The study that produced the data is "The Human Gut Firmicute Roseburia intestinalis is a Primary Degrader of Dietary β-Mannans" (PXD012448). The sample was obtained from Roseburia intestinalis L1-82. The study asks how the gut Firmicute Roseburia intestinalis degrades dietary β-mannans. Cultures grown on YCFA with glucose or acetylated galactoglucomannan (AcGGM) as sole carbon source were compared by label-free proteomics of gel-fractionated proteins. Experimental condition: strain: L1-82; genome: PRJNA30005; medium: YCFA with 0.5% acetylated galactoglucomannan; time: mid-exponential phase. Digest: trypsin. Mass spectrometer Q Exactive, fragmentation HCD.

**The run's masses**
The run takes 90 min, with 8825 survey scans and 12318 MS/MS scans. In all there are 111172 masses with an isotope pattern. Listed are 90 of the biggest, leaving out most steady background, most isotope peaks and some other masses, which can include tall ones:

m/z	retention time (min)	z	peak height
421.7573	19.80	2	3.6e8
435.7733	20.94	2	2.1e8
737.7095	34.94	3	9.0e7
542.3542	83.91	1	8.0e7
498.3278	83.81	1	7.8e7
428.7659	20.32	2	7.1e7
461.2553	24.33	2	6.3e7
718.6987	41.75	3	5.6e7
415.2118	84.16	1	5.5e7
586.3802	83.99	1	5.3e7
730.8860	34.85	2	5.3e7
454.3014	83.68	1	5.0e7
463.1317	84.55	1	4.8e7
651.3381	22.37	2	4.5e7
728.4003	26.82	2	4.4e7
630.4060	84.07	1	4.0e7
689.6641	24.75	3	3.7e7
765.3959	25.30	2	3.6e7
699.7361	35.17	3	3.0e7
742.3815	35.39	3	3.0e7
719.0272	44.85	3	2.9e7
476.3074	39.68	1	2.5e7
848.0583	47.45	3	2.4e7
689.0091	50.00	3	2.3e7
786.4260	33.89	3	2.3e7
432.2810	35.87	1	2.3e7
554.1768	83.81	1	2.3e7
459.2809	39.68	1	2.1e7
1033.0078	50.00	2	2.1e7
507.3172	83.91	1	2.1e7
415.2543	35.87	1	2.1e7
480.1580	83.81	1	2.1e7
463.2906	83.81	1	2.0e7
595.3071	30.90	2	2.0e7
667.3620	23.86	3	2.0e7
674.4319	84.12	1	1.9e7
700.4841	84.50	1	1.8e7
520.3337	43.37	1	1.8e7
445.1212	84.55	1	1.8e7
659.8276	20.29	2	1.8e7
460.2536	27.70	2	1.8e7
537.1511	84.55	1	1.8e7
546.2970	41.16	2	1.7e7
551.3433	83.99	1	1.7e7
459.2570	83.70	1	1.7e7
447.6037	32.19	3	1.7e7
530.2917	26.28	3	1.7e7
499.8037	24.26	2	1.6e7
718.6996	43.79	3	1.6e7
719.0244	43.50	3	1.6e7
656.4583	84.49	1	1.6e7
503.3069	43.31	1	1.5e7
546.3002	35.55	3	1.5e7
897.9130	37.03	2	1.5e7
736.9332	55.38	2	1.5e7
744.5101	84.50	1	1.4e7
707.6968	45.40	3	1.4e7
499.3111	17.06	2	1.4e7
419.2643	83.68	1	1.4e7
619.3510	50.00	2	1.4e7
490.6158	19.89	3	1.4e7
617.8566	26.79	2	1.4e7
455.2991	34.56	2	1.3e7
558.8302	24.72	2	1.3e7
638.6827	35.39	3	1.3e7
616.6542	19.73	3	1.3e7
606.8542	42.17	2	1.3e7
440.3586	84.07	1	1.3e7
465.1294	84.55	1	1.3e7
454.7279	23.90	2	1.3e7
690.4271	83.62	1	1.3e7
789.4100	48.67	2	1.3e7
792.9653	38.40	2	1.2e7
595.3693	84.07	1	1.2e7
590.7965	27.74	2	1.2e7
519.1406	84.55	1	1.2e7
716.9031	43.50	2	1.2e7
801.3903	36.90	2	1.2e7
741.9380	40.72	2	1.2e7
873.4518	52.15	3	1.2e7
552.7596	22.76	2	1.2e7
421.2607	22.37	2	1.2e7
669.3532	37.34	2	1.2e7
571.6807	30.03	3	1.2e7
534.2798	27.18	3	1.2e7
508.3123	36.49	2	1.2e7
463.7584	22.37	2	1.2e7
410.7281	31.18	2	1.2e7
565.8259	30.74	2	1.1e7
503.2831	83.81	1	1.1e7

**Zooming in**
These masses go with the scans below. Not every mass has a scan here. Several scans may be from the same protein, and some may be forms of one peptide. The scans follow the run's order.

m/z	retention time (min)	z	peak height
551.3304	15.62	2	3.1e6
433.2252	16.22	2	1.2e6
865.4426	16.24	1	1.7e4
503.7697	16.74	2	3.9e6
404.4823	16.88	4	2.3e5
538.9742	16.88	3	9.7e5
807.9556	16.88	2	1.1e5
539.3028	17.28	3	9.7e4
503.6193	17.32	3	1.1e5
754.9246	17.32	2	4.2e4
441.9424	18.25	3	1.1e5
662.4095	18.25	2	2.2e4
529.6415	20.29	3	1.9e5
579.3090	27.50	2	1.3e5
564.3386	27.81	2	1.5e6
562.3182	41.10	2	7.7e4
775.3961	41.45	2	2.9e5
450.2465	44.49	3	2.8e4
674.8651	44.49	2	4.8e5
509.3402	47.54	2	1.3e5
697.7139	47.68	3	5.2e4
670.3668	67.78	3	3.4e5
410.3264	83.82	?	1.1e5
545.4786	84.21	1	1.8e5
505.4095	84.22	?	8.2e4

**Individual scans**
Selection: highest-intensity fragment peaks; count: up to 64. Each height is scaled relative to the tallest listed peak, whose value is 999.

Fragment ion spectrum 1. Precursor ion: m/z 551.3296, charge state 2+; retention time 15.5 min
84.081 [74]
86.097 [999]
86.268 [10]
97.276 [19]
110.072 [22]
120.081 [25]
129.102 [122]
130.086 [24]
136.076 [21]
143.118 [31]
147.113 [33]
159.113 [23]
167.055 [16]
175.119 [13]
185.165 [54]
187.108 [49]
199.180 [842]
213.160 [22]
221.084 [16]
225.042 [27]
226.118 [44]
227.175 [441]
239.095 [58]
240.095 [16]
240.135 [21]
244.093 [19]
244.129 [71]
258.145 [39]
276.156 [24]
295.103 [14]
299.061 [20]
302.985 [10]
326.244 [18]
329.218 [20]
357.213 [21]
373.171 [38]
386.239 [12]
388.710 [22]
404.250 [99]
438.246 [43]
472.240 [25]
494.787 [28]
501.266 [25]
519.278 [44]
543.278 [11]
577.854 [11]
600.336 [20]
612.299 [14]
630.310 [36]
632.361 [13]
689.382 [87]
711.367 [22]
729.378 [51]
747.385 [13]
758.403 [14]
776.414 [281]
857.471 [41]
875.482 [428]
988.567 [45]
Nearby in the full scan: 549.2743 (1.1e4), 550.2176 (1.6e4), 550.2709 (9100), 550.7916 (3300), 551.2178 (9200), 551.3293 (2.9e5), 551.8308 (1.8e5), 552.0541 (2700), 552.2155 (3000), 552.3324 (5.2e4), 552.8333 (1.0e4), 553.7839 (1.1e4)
Ion assignments: 147.113 y1 +K, 276.156 y2 +E, 404.250 y3 +K, 519.278 y4 +D, 632.361 y5 +I, 689.382 y6 +G, 776.414 y7 +S, 388.710 y7²⁺, 875.482 y8 +V, 438.246 y8²⁺, 988.567 y9 +I, 494.787 y9²⁺, 227.175 b2 +II, 326.244 b3 +V, 129.102 y1-H2O, 130.086 y1-NH3, 258.145 y2-H2O, 386.239 y3-H2O, 501.266 y4-H2O, 758.403 y7-H2O, 857.471 y8-H2O, 199.180 a2, 159.113 int. VS-CO, 185.165 int. IV-CO, 187.108 int. VS, 213.160 int. IV, 244.129 int. DK, 357.213 int. IDK, 373.171 int. DKE, 84.081 imm(K-NH3), 86.097 imm(L/I)
Proposed sequence: IIVSGIDKEK, probability 0.99
From: Large ribosomal subunit protein uL6 (rplF, A0AAQ2UDQ9)

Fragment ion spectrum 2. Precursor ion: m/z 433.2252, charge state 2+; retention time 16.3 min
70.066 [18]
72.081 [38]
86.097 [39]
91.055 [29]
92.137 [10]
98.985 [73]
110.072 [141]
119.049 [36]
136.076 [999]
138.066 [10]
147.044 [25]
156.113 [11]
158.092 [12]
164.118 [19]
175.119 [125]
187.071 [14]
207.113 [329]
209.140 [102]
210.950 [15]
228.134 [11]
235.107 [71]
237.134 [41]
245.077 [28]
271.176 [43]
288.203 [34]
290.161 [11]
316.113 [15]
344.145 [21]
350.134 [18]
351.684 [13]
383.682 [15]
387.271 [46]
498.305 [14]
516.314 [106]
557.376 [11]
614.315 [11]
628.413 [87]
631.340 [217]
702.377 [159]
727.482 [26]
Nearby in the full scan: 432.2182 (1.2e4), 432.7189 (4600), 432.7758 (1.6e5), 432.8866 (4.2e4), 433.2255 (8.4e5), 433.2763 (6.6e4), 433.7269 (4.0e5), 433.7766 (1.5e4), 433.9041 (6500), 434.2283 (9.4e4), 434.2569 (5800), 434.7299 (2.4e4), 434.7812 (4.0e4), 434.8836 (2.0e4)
Ion assignments: 175.119 y1 +R, 288.203 y2 +I, 387.271 y3 +V, 516.314 y4 +E, 631.340 y5 +D, 702.377 y6 +A, 235.107 b2 +YA, 350.134 b3 +D, 158.092 y1-NH3, 271.176 y2-NH3, 498.305 y4-H2O, 614.315 y5-NH3, 207.113 a2, 187.071 int. AD, 245.077 int. DE, 316.113 int. ADE, 344.145 int. DEV, 72.081 imm(V), 86.097 imm(L/I), 136.076 imm(Y)
Proposed sequence: YADEVIR, probability 0.99
From: Large ribosomal subunit protein uL6 (rplF, A0AAQ2UDQ9)

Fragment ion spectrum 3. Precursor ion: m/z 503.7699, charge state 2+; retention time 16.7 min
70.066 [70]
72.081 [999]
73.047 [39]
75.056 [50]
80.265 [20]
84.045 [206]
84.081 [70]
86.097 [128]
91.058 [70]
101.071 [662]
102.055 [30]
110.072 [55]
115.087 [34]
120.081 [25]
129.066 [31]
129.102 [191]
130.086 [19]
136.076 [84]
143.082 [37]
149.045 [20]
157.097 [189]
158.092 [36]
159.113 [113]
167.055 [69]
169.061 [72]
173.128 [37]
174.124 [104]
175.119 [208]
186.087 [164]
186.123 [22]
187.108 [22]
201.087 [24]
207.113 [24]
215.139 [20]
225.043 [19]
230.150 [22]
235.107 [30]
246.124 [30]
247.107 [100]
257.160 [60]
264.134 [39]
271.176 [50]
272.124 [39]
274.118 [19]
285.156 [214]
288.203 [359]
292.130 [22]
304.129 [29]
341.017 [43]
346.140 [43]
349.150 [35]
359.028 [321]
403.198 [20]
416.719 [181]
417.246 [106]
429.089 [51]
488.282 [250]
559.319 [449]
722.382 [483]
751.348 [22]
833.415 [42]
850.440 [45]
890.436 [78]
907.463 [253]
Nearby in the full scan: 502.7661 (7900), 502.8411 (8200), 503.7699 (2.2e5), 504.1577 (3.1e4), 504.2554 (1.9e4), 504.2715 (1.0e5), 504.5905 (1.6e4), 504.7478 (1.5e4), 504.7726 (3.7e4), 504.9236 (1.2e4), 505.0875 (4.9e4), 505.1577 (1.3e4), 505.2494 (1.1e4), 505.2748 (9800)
Ion assignments: 175.119 y1 +R, 288.203 y2 +I, 417.246 y3 +E, 488.282 y4 +A, 559.319 y5 +A, 722.382 y6 +Y, 850.440 y7 +Q, 907.463 y8 +G, 157.097 b2 +VG, 285.156 b3 +Q, 158.092 y1-NH3, 271.176 y2-NH3, 833.415 y7-NH3, 416.719 y7-H2O²⁺, 890.436 y8-NH3, 129.102 a2, 257.160 a3, 115.087 int. AA-CO, 143.082 int. AA, 186.087 int. GQ, 201.087 int. AE, 207.113 int. YA-CO, 235.107 int. YA, 264.134 int. QY-CO, 272.124 int. AAE, 292.130 int. QY, 349.150 int. GQY, 72.081 imm(V), 84.045 imm(E-H2O), 86.097 imm(L/I), 101.071 imm(Q), 102.055 imm(E), 136.076 imm(Y)
Proposed sequence: VGQYAAEIR, probability 0.99
From: Large ribosomal subunit protein uL6 (rplF, A0AAQ2UDQ9)

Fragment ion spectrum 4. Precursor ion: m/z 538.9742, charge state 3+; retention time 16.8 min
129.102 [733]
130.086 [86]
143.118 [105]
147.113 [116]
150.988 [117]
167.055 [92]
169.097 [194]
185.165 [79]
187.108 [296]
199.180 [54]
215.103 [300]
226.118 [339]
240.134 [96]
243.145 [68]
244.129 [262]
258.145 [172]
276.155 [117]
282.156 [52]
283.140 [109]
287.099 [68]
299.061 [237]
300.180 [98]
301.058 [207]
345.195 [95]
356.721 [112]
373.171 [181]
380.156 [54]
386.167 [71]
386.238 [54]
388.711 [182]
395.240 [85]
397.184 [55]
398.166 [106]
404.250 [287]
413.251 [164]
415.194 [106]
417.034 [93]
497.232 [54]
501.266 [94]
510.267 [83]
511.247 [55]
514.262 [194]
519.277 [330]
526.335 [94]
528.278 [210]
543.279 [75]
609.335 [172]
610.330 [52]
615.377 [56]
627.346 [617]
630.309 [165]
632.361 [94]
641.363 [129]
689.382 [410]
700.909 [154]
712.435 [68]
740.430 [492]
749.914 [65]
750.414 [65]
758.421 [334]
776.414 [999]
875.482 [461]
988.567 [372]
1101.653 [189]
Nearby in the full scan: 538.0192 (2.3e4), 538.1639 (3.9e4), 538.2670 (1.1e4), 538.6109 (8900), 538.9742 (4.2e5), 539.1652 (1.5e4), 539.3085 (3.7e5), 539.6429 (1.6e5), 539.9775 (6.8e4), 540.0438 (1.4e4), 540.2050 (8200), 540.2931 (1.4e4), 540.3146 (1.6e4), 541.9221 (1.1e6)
Compared with scan 1, the neutral mass is about 513.26 Da heavier. Shared peaks include scan 1's y3, y4, y5, y6, y7, y7²⁺, y8 and y9. Shifted by that mass: scan 1's b2 to 740.430 (b7 here).
Ion assignments: 147.113 y1 +K, 276.155 y2 +E, 404.250 y3 +K, 519.277 y4 +D, 632.361 y5 +I, 689.382 y6 +G, 345.195 y6²⁺, 776.414 y7 +S, 388.711 y7²⁺, 875.482 y8 +V, 988.567 y9 +I, 1101.653 y10 +I, 615.377 y11²⁺ +K, 700.909 y13²⁺ +GN, 758.421 y14²⁺ +D, 215.103 b2 +VD, 386.167 b4 +GN, 514.262 b5 +K, 627.346 b6 +I, 740.430 b7 +I, 129.102 y1-H2O, 130.086 y1-NH3, 258.145 y2-H2O, 386.238 y3-H2O, 501.266 y4-H2O, 749.914 y14-NH3²⁺, 497.232 b5-NH3, 609.335 b6-H2O, 187.108 a2, 244.129 a3, 712.435 a7, 243.145 int. NK, 287.099 int. DGN, 373.171 int. DKE, 413.251 int. GNKI, 415.194 int. DGNK, 750.414 y14-NH3²⁺ isotope
Proposed sequence: VDGNKIIVSGIDKEK, probability 0.99
From: Large ribosomal subunit protein uL6 (rplF, A0AAQ2UDQ9)

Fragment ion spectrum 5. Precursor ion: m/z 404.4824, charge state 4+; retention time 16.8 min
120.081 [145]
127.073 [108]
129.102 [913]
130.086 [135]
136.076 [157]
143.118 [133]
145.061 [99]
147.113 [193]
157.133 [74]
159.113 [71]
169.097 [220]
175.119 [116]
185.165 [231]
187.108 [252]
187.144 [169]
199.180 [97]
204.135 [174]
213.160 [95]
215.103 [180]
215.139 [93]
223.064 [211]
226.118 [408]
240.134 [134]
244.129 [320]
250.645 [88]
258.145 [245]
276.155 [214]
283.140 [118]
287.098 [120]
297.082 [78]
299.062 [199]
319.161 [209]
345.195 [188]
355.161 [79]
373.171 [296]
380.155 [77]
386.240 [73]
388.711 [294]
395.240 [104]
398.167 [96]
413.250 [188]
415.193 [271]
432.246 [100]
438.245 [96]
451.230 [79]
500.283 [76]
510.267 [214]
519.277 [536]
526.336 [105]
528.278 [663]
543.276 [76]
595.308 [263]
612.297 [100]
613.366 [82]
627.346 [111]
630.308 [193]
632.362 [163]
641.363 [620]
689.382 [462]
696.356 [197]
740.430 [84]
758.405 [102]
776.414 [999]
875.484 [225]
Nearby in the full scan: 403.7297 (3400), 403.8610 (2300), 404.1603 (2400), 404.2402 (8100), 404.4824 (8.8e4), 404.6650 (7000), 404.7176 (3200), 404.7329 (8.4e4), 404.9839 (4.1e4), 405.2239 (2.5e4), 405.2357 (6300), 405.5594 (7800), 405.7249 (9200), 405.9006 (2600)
Same neutral mass as scan 4, in a different charge state and at about the same time. Shared peaks include scan 4's y2, y4, y5, y6, y6²⁺, y7, y7²⁺ and y8.
Ion assignments: 147.113 y1 +K, 276.155 y2 +E, 519.277 y4 +DK, 632.362 y5 +I, 689.382 y6 +G, 345.195 y6²⁺, 776.414 y7 +S, 388.711 y7²⁺, 875.484 y8 +V, 438.245 y8²⁺, 215.103 b2 +VD, 627.346 b6, 740.430 b7 +I, 129.102 y1-H2O, 130.086 y1-NH3, 258.145 y2-H2O, 386.240 y3-H2O, 758.405 y7-H2O, 187.108 a2, 244.129 a3, 287.098 int. DGN, 355.161 int. DKE-H2O, 373.171 int. DKE, 413.250 int. GNKI, 415.193 int. DGNK
Proposed sequence: VDGNKIIVSGIDKEK, probability 0.99
From: Large ribosomal subunit protein uL6 (rplF, A0AAQ2UDQ9)

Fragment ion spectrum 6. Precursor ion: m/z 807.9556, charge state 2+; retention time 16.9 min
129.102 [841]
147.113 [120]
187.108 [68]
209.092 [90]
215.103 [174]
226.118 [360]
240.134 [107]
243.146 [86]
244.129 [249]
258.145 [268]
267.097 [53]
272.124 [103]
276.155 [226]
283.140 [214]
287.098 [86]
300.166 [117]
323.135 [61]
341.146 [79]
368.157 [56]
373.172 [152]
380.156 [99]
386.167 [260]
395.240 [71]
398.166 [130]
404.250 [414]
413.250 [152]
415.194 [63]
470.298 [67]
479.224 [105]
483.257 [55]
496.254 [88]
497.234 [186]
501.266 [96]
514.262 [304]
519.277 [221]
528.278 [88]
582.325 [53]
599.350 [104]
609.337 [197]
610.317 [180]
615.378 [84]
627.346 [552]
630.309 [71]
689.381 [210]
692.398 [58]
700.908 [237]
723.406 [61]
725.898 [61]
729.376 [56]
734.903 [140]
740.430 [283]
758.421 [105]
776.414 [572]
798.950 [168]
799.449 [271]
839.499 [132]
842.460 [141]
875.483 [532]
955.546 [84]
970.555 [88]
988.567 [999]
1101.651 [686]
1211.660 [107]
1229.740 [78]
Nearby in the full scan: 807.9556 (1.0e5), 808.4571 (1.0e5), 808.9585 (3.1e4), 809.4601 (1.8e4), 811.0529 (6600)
The same neutral mass as scan 5, at another charge and at about the same time. Shared peaks include scan 5's b6, b7, y1, y2, y4, y6, y7 and y8.
Ion assignments: 147.113 y1 +K, 276.155 y2 +E, 404.250 y3 +K, 519.277 y4 +D, 689.381 y6 +GI, 776.414 y7 +S, 875.483 y8 +V, 988.567 y9 +I, 1101.651 y10 +I, 1229.740 y11 +K, 615.378 y11²⁺, 700.908 y13²⁺ +GN, 758.421 y14²⁺ +D, 215.103 b2 +VD, 272.124 b3 +G, 386.167 b4 +N, 514.262 b5 +K, 627.346 b6 +I, 740.430 b7 +I, 839.499 b8 +V, 1211.660 b12, 734.903 b14²⁺ +KE, 129.102 y1-H2O, 258.145 y2-H2O, 501.266 y4-H2O, 970.555 y9-H2O, 692.398 y13-NH3²⁺, 368.157 b4-H2O, 496.254 b5-H2O, 497.234 b5-NH3, 609.337 b6-H2O, 610.317 b6-NH3, 723.406 b7-NH3, 725.898 b14-H2O²⁺, 187.108 a2, 244.129 a3, 599.350 a6, 798.950 prec-H2O²⁺, 799.449 prec-NH3²⁺, 243.146 int. NK, 287.098 int. DGN, 300.166 int. GNK, 373.172 int. DKE, 413.250 int. GNKI, 415.194 int. DGNK
Proposed sequence: VDGNKIIVSGIDKEK, probability 0.99
From: Large ribosomal subunit protein uL6 (rplF, A0AAQ2UDQ9)

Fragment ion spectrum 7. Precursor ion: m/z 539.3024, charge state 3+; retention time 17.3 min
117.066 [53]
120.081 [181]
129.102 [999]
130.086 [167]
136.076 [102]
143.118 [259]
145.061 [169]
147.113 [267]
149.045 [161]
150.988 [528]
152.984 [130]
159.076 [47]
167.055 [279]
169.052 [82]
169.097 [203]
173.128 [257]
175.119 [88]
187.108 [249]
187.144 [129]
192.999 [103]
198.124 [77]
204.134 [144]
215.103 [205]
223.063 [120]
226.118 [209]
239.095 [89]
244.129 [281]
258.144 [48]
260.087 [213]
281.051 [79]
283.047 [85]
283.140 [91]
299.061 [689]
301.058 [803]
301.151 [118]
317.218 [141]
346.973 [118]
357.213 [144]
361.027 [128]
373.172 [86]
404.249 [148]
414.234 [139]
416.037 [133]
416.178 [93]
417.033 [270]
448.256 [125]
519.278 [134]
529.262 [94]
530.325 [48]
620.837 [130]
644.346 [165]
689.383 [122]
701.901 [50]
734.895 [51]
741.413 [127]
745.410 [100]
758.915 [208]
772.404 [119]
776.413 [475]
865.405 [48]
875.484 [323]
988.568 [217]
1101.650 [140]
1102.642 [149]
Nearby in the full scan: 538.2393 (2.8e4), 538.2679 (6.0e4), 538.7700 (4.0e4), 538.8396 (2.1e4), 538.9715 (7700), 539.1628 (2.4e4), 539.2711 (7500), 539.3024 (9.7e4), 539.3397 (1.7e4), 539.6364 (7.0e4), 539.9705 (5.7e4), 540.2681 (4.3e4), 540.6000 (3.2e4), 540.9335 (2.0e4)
Compared with scan 4, this peptide measures about 0.98 Da heavier. The peaks in common include scan 4's y1, y3, y4, y6, y7, y8, y9 and y10. Shifted by that mass, divided by the ion's charge: that scan's b7 to 741.413, y14²⁺ to 758.915.
Ion assignments: 147.113 y1 +K, 404.249 y3 +KE, 519.278 y4 +D, 689.383 y6 +GI, 776.413 y7 +S, 875.484 y8 +V, 988.568 y9 +I, 1101.650 y10 +I, 758.915 y14²⁺, 215.103 b2 +VD, 741.413 b7, 129.102 y1-H2O, 130.086 y1-NH3, 258.144 y2-H2O, 187.108 a2, 244.129 a3, 301.151 int. GN(deam)K, 357.213 int. N(deam)KI, 373.172 int. DKE, 414.234 int. GN(deam)KI, 416.178 int. DGN(deam)K
Proposed sequence: VDGN(deam)KIIVSGIDKEK, probability 0.95
From: Large ribosomal subunit protein uL6 (rplF, A0AAQ2UDQ9)

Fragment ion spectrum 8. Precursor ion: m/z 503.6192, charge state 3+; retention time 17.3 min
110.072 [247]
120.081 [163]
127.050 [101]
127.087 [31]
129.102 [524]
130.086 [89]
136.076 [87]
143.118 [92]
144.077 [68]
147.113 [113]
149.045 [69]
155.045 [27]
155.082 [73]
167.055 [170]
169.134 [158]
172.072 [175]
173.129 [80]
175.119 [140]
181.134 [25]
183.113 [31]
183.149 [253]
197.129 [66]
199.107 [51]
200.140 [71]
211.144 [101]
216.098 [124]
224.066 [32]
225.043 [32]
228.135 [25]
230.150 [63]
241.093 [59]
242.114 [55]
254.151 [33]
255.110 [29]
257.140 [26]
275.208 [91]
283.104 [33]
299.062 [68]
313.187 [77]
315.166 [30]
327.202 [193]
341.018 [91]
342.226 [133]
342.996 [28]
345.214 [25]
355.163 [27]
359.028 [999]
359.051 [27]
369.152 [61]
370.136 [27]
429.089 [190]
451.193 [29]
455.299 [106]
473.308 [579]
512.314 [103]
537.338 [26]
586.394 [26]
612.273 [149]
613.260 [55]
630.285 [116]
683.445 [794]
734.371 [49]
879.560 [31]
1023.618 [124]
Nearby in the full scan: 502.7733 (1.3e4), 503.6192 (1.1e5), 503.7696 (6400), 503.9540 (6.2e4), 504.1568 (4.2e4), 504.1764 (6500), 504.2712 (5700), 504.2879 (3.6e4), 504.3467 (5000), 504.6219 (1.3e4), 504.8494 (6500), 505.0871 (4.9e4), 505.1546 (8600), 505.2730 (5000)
Ion assignments: 147.113 y1 +K, 275.208 y2 +K, 473.308 y4 +PT, 586.394 y5 +L, 683.445 y6 +P, 342.226 y6²⁺, 879.560 y8 +PV, 1023.618 y10 +SG, 512.314 y10²⁺, 172.072 b2 +NG, 630.285 b7, 129.102 y1-H2O, 130.086 y1-NH3, 455.299 y4-H2O, 155.045 b2-NH3, 241.093 b3-H2O, 369.152 b4-H2O, 370.136 b4-NH3, 612.273 b7-H2O, 613.260 b7-NH3, 144.077 a2, 242.114 int. SGP, 254.151 int. GPV, 315.166 int. SQV, 327.202 int. PTK, 537.338 int. PLPTK
Proposed sequence: NGSQVSGPVPLPTKK, probability 0.99
From: Small ribosomal subunit protein uS10 (rpsJ, C7GD06)

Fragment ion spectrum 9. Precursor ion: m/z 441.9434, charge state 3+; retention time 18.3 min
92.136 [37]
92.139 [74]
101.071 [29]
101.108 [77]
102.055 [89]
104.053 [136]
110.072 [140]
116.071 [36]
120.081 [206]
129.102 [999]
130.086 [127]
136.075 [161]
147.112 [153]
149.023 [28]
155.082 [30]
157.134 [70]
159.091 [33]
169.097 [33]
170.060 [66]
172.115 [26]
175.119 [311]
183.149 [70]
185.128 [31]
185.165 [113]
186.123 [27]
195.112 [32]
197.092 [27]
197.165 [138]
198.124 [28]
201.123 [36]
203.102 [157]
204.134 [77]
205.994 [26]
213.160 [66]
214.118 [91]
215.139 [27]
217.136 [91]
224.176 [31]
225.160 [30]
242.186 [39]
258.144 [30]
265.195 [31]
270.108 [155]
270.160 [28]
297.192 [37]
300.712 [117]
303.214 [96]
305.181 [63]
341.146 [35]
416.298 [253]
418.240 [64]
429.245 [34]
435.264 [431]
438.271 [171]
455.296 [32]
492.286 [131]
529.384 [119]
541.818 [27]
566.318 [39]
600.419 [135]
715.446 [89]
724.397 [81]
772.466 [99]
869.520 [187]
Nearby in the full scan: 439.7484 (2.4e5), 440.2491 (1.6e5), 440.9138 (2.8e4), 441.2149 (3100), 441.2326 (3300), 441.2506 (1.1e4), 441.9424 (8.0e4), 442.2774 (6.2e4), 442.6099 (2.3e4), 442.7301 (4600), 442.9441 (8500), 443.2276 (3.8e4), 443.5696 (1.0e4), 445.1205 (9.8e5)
Ion assignments: 175.119 y1 +R, 303.214 y2 +K, 416.298 y3 +L, 529.384 y4 +L, 265.195 y4²⁺, 600.419 y5 +A, 300.712 y5²⁺, 715.446 y6 +D, 772.466 y7 +G, 869.520 y8 +P, 435.264 y8²⁺, 492.286 y9²⁺ +N, 541.818 y10²⁺ +V, 242.186 b2 +KI, 455.296 b4 +VN, 724.397 b7 +PGD, 224.176 b2-H2O, 225.160 b2-NH3, 438.271 b4-NH3, 101.108 a1, 270.108 int. PGD, 341.146 int. PGDA
Proposed sequence: KIVNPGDALLKR, probability 0.99
From: Cupin domain protein (RIL182_02401, C7GA06)

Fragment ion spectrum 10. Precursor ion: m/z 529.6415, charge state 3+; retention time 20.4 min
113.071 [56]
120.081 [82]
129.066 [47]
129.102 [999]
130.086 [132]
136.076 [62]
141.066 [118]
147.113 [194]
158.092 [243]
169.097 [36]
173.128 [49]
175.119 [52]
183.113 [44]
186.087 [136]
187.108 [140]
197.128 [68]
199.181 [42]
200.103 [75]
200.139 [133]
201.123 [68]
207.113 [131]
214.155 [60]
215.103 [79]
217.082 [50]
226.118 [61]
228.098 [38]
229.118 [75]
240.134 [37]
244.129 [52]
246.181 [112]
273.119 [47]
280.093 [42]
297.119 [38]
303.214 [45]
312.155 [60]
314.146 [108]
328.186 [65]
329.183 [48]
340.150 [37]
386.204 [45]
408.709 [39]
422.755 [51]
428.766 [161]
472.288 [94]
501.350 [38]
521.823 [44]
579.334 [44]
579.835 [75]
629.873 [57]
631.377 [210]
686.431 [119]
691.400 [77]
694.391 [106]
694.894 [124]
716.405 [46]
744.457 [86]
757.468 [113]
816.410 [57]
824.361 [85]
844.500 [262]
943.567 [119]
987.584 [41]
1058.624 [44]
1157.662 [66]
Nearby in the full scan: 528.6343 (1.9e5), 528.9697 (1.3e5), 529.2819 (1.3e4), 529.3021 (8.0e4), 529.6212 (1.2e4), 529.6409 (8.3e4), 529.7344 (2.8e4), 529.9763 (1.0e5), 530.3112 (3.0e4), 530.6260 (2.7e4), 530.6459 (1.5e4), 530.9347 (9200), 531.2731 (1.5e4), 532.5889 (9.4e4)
Ion assignments: 147.113 y1 +K, 246.181 y2 +V, 631.377 y6, 744.457 y7 +L, 987.584 y9 +DK, 1058.624 y10 +A, 629.873 y12²⁺ +SI, 694.391 y13²⁺ +E, 200.139 b2 +AK, 329.183 b3 +E, 129.102 y1-H2O, 130.086 y1-NH3, 183.113 b2-NH3, 312.155 b3-NH3, 273.119 int. TGN, 386.204 int. LTGN, 694.894 y13²⁺ isotope
Proposed sequence: AKESIADKLTGNIVK, probability 0.99
From: Leucine--tRNA ligase (leuS, C7GFH4)
Apparently also in the isolation window: NAQIDVVSAGQVVRK (3+), giving 186.087 b2, 303.214 y2, 314.146 b3, 501.350 y4, 686.431 y6, 757.468 y7, 844.500 y8, 943.567 y9, 1157.662 y11

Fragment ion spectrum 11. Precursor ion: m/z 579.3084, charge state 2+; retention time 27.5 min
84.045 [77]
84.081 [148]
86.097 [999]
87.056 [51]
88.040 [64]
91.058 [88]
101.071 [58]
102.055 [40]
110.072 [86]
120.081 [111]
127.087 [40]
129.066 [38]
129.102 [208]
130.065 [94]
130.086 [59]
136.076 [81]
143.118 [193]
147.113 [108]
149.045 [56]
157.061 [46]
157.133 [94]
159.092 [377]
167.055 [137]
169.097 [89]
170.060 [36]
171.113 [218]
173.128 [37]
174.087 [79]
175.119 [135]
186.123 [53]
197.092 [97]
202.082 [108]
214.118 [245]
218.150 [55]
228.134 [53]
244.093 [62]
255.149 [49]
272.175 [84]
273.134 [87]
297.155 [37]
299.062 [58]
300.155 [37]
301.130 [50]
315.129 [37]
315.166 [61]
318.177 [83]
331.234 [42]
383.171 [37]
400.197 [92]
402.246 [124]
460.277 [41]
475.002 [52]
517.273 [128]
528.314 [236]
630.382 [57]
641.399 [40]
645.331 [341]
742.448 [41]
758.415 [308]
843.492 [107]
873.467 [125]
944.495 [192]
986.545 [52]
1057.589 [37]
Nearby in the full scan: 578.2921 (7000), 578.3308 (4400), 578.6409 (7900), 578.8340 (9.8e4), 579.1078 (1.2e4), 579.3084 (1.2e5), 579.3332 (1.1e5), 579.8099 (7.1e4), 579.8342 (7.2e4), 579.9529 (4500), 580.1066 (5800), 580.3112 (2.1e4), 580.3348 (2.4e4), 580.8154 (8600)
Ion assignments: 175.119 y1 +R, 402.246 y3 +QV, 517.273 y4 +D, 645.331 y5 +Q, 758.415 y6 +L, 944.495 y7 +W, 214.118 b2 +VN, 400.197 b3 +W, 197.092 b2-NH3, 383.171 b3-NH3, 186.123 a2, 228.134 int. QV, 244.093 int. QD, 273.134 int. NW-CO, 301.130 int. NW, 84.045 imm(Q-NH3), 86.097 imm(L/I), 87.056 imm(N), 88.040 imm(D), 101.071 imm(Q), 159.092 imm(W)
Proposed sequence: VNWLQDQVR, probability 0.99
From: Fibronectin type III domain protein (RIL182_03157, C7G704)
Apparently also in the isolation window: NSLTTLPIGGGK (2+), giving 147.113 y1, 202.082 b2, 315.166 b3, 318.177 y4, 528.314 y6, 641.399 y7, 742.448 y8, 843.492 y9

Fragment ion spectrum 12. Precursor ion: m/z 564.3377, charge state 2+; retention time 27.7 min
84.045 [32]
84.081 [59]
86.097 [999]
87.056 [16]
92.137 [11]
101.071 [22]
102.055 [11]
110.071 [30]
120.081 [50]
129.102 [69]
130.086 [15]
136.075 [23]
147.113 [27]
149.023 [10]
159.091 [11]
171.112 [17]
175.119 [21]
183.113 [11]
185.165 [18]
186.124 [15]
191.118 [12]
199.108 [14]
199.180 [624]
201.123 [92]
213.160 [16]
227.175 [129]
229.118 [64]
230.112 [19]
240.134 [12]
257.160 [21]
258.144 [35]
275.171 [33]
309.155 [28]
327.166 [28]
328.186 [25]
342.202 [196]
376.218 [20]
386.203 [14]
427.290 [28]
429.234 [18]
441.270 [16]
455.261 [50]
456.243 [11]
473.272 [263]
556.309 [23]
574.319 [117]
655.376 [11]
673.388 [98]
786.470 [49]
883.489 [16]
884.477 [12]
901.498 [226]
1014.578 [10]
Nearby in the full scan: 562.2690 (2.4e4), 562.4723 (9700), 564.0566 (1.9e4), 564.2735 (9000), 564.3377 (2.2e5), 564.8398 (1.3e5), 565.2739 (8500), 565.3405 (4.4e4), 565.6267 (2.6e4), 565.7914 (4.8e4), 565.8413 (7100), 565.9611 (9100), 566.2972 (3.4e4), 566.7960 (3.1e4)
Ion assignments: 147.113 y1 +K, 275.171 y2 +Q, 376.218 y3 +T, 473.272 y4 +P, 574.319 y5 +T, 673.388 y6 +V, 786.470 y7 +I, 901.498 y8 +D, 1014.578 y9 +I, 227.175 b2 +LI, 342.202 b3 +D, 129.102 y1-H2O, 130.086 y1-NH3, 257.160 y2-H2O, 258.144 y2-NH3, 455.261 y4-H2O, 456.243 y4-NH3, 556.309 y5-H2O, 655.376 y6-H2O, 883.489 y8-H2O, 884.477 y8-NH3, 199.180 a2, 171.112 int. TP-CO, 183.113 int. VT-H2O, 185.165 int. IV-CO, 199.108 int. TP, 201.123 int. VT, 213.160 int. IV, 229.118 int. ID, 230.112 int. TQ, 309.155 int. PTQ-H2O, 327.166 int. PTQ, 328.186 int. DIV, 429.234 int. DIVT, 441.270 int. IDIV, 84.045 imm(Q-NH3), 84.081 imm(K-NH3), 86.097 imm(L/I), 101.071 imm(Q)
Proposed sequence: LIDIVTPTQK, probability 0.99
From: Small ribosomal subunit protein uS10 (rpsJ, C7GD06)

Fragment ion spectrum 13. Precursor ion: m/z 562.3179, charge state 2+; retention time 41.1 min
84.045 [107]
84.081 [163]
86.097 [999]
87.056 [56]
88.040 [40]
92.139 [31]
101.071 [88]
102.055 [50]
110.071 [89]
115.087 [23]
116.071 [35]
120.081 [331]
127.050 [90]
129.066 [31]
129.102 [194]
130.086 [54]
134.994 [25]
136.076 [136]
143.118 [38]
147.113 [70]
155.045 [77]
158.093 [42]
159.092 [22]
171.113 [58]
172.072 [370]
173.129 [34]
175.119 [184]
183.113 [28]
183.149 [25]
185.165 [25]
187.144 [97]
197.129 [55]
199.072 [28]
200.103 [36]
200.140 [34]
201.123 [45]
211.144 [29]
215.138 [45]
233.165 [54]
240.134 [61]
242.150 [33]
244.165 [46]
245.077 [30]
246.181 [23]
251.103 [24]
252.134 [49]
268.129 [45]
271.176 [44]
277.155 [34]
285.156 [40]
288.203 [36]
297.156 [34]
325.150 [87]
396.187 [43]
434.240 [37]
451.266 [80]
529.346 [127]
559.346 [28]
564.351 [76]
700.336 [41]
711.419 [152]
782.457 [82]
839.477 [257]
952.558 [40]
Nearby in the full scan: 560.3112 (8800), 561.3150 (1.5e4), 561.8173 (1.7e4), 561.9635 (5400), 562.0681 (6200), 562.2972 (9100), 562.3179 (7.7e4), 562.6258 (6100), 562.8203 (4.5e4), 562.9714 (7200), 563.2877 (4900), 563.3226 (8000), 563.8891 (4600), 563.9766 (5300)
Ion assignments: 175.119 y1 +R, 288.203 y2 +L, 451.266 y3 +Y, 564.351 y4 +I, 711.419 y5 +F, 782.457 y6 +A, 839.477 y7 +G, 952.558 y8 +L, 172.072 b2 +GN, 285.156 b3 +L, 158.093 y1-NH3, 271.176 y2-NH3, 434.240 y3-NH3, 155.045 b2-NH3, 268.129 b3-NH3, 325.150 b4-NH3, 396.187 b5-NH3, 101.071 int. GA-CO, 129.066 int. GA, 143.118 int. LG-CO, 171.113 int. LG, 242.150 int. LGA, 277.155 int. IY, 86.097 imm(L/I), 87.056 imm(N), 120.081 imm(F), 136.076 imm(Y)
Proposed sequence: GNLGAFIYLR, probability 0.99
From: Purine nucleoside phosphorylase (yfiH, C7GGF5)

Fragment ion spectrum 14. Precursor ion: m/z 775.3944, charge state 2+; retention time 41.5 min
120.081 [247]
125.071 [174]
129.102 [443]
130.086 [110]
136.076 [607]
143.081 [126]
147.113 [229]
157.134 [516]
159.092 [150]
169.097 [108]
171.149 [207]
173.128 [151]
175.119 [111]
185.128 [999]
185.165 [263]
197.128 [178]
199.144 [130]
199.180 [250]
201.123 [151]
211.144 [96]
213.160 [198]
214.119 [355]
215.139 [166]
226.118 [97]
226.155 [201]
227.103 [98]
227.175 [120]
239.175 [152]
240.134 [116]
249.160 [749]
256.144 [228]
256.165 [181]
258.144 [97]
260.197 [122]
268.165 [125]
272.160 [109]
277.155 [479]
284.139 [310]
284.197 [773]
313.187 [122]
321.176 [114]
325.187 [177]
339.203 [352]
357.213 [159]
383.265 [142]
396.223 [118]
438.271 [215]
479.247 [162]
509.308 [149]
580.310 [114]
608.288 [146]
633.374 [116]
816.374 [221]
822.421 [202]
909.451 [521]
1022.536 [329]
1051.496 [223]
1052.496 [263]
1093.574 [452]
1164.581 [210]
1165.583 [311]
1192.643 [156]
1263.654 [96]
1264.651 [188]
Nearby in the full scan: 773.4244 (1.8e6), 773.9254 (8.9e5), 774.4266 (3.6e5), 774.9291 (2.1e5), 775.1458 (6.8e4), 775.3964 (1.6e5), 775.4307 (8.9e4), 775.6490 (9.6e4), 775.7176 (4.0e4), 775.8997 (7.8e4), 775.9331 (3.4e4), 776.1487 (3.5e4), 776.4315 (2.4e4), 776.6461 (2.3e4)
Ion assignments: no ion series assigned
Proposed sequence: no reliable match

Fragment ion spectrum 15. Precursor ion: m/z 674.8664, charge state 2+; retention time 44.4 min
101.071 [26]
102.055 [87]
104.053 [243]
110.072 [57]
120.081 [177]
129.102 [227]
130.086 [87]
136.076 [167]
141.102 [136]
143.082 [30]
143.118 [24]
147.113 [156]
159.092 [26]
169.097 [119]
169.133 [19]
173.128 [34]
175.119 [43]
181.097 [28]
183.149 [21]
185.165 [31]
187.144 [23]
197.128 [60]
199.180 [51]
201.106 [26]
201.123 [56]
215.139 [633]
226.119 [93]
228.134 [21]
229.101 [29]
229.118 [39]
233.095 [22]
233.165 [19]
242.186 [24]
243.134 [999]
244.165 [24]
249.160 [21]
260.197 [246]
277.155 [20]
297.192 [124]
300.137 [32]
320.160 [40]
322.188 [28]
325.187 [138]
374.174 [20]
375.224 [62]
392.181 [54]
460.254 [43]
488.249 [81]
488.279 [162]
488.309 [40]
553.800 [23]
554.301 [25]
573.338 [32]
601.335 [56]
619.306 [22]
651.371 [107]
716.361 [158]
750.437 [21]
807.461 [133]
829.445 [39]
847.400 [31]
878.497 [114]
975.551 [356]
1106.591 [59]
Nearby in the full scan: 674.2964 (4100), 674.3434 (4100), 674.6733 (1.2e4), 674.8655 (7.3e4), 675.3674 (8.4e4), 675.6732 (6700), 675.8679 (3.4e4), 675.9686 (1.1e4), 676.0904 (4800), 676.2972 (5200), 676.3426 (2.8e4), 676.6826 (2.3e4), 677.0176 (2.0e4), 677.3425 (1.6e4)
Ion assignments: 147.113 y1 +K, 260.197 y2 +I, 375.224 y3 +D, 488.309 y4 +I, 651.371 y5 +Y, 750.437 y6 +V, 807.461 y7 +G, 878.497 y8 +A, 975.551 y9 +P, 488.279 y9²⁺, 1106.591 y10 +M, 553.800 y10²⁺, 243.134 b2 +LE, 374.174 b3 +M, 129.102 y1-H2O, 130.086 y1-NH3, 242.186 y2-H2O, 215.139 a2, 141.102 int. PA-CO, 169.097 int. PA, 201.106 int. MP-CO, 201.123 int. ID-CO, 226.119 int. PAG, 228.134 int. AGV, 229.101 int. MP, 229.118 int. ID, 249.160 int. YI-CO, 277.155 int. YI, 300.137 int. MPA, 320.160 int. GVY, 325.187 int. PAGV, 392.181 int. YID, 488.249 int. PAGVY, 601.335 int. PAGVYI, 102.055 imm(E), 104.053 imm(M), 136.076 imm(Y), 554.301 y10²⁺ isotope
Proposed sequence: LEMPAGVYIDIK, probability 0.99
From: Small ribosomal subunit protein uS10 (rpsJ, C7GD06)

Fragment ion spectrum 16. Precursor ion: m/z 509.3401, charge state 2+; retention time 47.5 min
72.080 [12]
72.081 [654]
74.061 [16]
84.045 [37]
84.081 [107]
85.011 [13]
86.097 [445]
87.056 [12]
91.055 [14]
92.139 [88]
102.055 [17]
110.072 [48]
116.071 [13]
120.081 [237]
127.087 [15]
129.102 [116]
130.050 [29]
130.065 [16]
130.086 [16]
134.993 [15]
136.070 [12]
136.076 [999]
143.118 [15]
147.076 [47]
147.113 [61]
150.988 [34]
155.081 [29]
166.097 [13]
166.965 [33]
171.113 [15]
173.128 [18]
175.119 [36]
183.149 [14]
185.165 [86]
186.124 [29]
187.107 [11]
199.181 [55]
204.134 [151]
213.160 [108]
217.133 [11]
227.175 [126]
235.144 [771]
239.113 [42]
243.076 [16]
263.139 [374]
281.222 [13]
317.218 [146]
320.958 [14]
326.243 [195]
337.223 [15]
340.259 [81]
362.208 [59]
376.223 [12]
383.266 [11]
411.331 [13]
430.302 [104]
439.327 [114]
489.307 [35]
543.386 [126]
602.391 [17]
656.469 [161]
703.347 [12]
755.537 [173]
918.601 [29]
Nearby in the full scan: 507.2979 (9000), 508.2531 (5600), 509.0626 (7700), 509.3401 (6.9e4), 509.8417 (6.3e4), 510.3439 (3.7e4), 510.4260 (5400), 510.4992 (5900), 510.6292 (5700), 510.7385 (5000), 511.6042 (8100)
Ion assignments: 147.113 y1 +K, 204.134 y2 +G, 317.218 y3 +L, 430.302 y4 +L, 543.386 y5 +L, 656.469 y6 +I, 755.537 y7 +V, 918.601 y8 +Y, 263.139 b2 +VY, 362.208 b3 +V, 129.102 y1-H2O, 130.086 y1-NH3, 186.124 y2-H2O, 187.107 y2-NH3, 235.144 a2, 143.118 int. LG-CO, 171.113 int. LG, 185.165 int. VI-CO, 199.181 int. IL-CO, 213.160 int. VI, 227.175 int. IL, 326.243 int. VIL, 340.259 int. ILL, 376.223 int. YVI, 439.327 int. VILL, 489.307 int. YVIL, 72.081 imm(V), 84.081 imm(K-NH3), 86.097 imm(L/I), 136.076 imm(Y)
Proposed sequence: VYVILLLGK, probability 0.99
From: Fibronectin type III domain protein (RIL182_03157, C7G704)

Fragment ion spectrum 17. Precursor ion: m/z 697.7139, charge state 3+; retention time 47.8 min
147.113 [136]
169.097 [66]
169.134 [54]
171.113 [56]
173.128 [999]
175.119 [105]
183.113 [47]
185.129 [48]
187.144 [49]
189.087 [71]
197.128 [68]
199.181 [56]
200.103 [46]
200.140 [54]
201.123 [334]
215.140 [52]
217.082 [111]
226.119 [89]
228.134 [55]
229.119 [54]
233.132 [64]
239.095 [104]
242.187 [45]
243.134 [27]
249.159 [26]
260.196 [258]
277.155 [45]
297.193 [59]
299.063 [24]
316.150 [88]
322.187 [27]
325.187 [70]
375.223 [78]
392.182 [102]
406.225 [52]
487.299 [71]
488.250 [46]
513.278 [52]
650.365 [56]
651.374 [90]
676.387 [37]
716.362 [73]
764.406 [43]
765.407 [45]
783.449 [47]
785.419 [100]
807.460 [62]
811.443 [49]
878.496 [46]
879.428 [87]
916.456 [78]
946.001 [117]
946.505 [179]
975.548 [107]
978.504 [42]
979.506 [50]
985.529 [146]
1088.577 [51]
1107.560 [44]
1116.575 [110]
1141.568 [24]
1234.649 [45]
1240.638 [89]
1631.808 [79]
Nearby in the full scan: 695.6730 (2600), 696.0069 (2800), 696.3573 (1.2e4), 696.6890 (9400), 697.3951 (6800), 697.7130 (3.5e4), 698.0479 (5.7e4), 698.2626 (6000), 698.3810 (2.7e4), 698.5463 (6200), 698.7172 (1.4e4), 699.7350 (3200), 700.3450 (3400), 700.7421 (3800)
Against scan 15, the neutral mass is about 742.40 Da heavier. Recurring here: scan 15's y1, y2, y3, y5, y7, y8 and y9. Shifted by that mass: scan 15's b2 to 985.529 (b9 here), b3 to 1116.575 (b10 here).
Ion assignments: 147.113 y1 +K, 260.196 y2 +I, 375.223 y3 +D, 651.374 y5 +YI, 807.460 y7 +GV, 878.496 y8 +A, 975.548 y9 +P, 946.001 y17²⁺, 201.123 b2 +TV, 316.150 b3 +D, 985.529 b9, 1116.575 b10 +M, 242.187 y2-H2O, 1088.577 y10-H2O, 183.113 b2-H2O, 173.128 a2, 169.097 int. PA, 185.129 int. AL, 215.140 int. LE-CO, 226.119 int. PAG, 228.134 int. AGV, 229.119 int. ID, 243.134 int. LE, 249.159 int. YI-CO, 277.155 int. YI, 325.187 int. PAGV, 392.182 int. YID, 488.250 int. PAGVY, 946.505 y17²⁺ isotope
Proposed sequence: TVDALSRLEMPAGVYIDIK, probability 0.99
From: Small ribosomal subunit protein uS10 (rpsJ, C7GD06)

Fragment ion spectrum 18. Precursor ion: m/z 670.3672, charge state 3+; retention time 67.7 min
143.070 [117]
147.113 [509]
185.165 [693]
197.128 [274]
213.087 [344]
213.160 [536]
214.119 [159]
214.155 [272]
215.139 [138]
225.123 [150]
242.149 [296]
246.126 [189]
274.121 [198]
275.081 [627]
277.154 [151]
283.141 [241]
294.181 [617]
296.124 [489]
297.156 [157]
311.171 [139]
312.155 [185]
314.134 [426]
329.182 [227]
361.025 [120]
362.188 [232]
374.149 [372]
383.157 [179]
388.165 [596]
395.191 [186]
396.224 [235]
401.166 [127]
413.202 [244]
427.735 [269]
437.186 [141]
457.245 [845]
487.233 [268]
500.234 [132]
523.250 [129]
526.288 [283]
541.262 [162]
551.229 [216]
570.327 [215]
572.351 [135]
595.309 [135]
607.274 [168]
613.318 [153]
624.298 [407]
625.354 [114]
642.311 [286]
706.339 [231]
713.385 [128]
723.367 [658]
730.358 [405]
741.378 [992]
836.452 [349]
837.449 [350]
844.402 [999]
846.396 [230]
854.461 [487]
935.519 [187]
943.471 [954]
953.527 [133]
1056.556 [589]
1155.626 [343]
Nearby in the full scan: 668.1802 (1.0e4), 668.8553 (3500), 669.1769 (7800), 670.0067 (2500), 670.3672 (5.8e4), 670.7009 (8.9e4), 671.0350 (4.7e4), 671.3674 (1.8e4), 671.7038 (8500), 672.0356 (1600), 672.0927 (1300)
Ion assignments: no ion series assigned
Proposed sequence: unassigned

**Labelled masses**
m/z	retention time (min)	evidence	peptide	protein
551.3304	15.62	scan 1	IIVSGIDKEK	rplF
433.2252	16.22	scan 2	YADEVIR	rplF
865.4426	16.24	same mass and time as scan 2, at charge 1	YADEVIR	rplF
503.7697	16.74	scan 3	VGQYAAEIR	rplF
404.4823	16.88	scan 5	VDGNKIIVSGIDKEK	rplF
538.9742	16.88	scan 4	VDGNKIIVSGIDKEK	rplF
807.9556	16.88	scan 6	VDGNKIIVSGIDKEK	rplF
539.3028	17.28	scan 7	VDGN(deam)KIIVSGIDKEK	rplF
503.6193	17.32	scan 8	NGSQVSGPVPLPTKK	rpsJ
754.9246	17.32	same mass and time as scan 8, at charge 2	NGSQVSGPVPLPTKK	rpsJ
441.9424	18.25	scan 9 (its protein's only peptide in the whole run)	KIVNPGDALLKR	Cupin domain protein (C7GA06) (rests on one peptide)
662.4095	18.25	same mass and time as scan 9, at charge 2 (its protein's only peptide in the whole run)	KIVNPGDALLKR	Cupin domain protein (C7GA06) (rests on one peptide)
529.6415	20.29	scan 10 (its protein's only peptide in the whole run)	AKESIADKLTGNIVK	leuS (rests on one peptide)
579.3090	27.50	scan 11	VNWLQDQVR	Fibronectin type III domain protein (C7G704)
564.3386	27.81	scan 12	LIDIVTPTQK	rpsJ
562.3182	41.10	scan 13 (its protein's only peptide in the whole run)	GNLGAFIYLR	yfiH (rests on one peptide)
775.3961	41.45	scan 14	unknown	-
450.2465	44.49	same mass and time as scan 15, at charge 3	LEMPAGVYIDIK	rpsJ
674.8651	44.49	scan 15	LEMPAGVYIDIK	rpsJ
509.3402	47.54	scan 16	VYVILLLGK	Fibronectin type III domain protein (C7G704)
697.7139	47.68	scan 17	TVDALSRLEMPAGVYIDIK	rpsJ
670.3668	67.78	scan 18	unknown	-
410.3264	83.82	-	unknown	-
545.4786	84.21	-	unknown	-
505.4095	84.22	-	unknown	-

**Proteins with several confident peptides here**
- Scans 1, 2, 3, 4, 5, 6 and 7: 4 peptides of Large ribosomal subunit protein uL6 (rplF, A0AAQ2UDQ9). These scans cover residues 126-149 and 164-170 of its 179 residues.
- Scans 8, 12, 15 and 17: 4 peptides of Small ribosomal subunit protein uS10 (rpsJ, C7GD06). These scans cover residues 56-70 and 97-125 of its 129 residues.
- Scans 11 and 16: 2 peptides of Fibronectin type III domain protein (RIL182_03157, C7G704). These scans cover residues 204-212 and 221-229 of its 747 residues.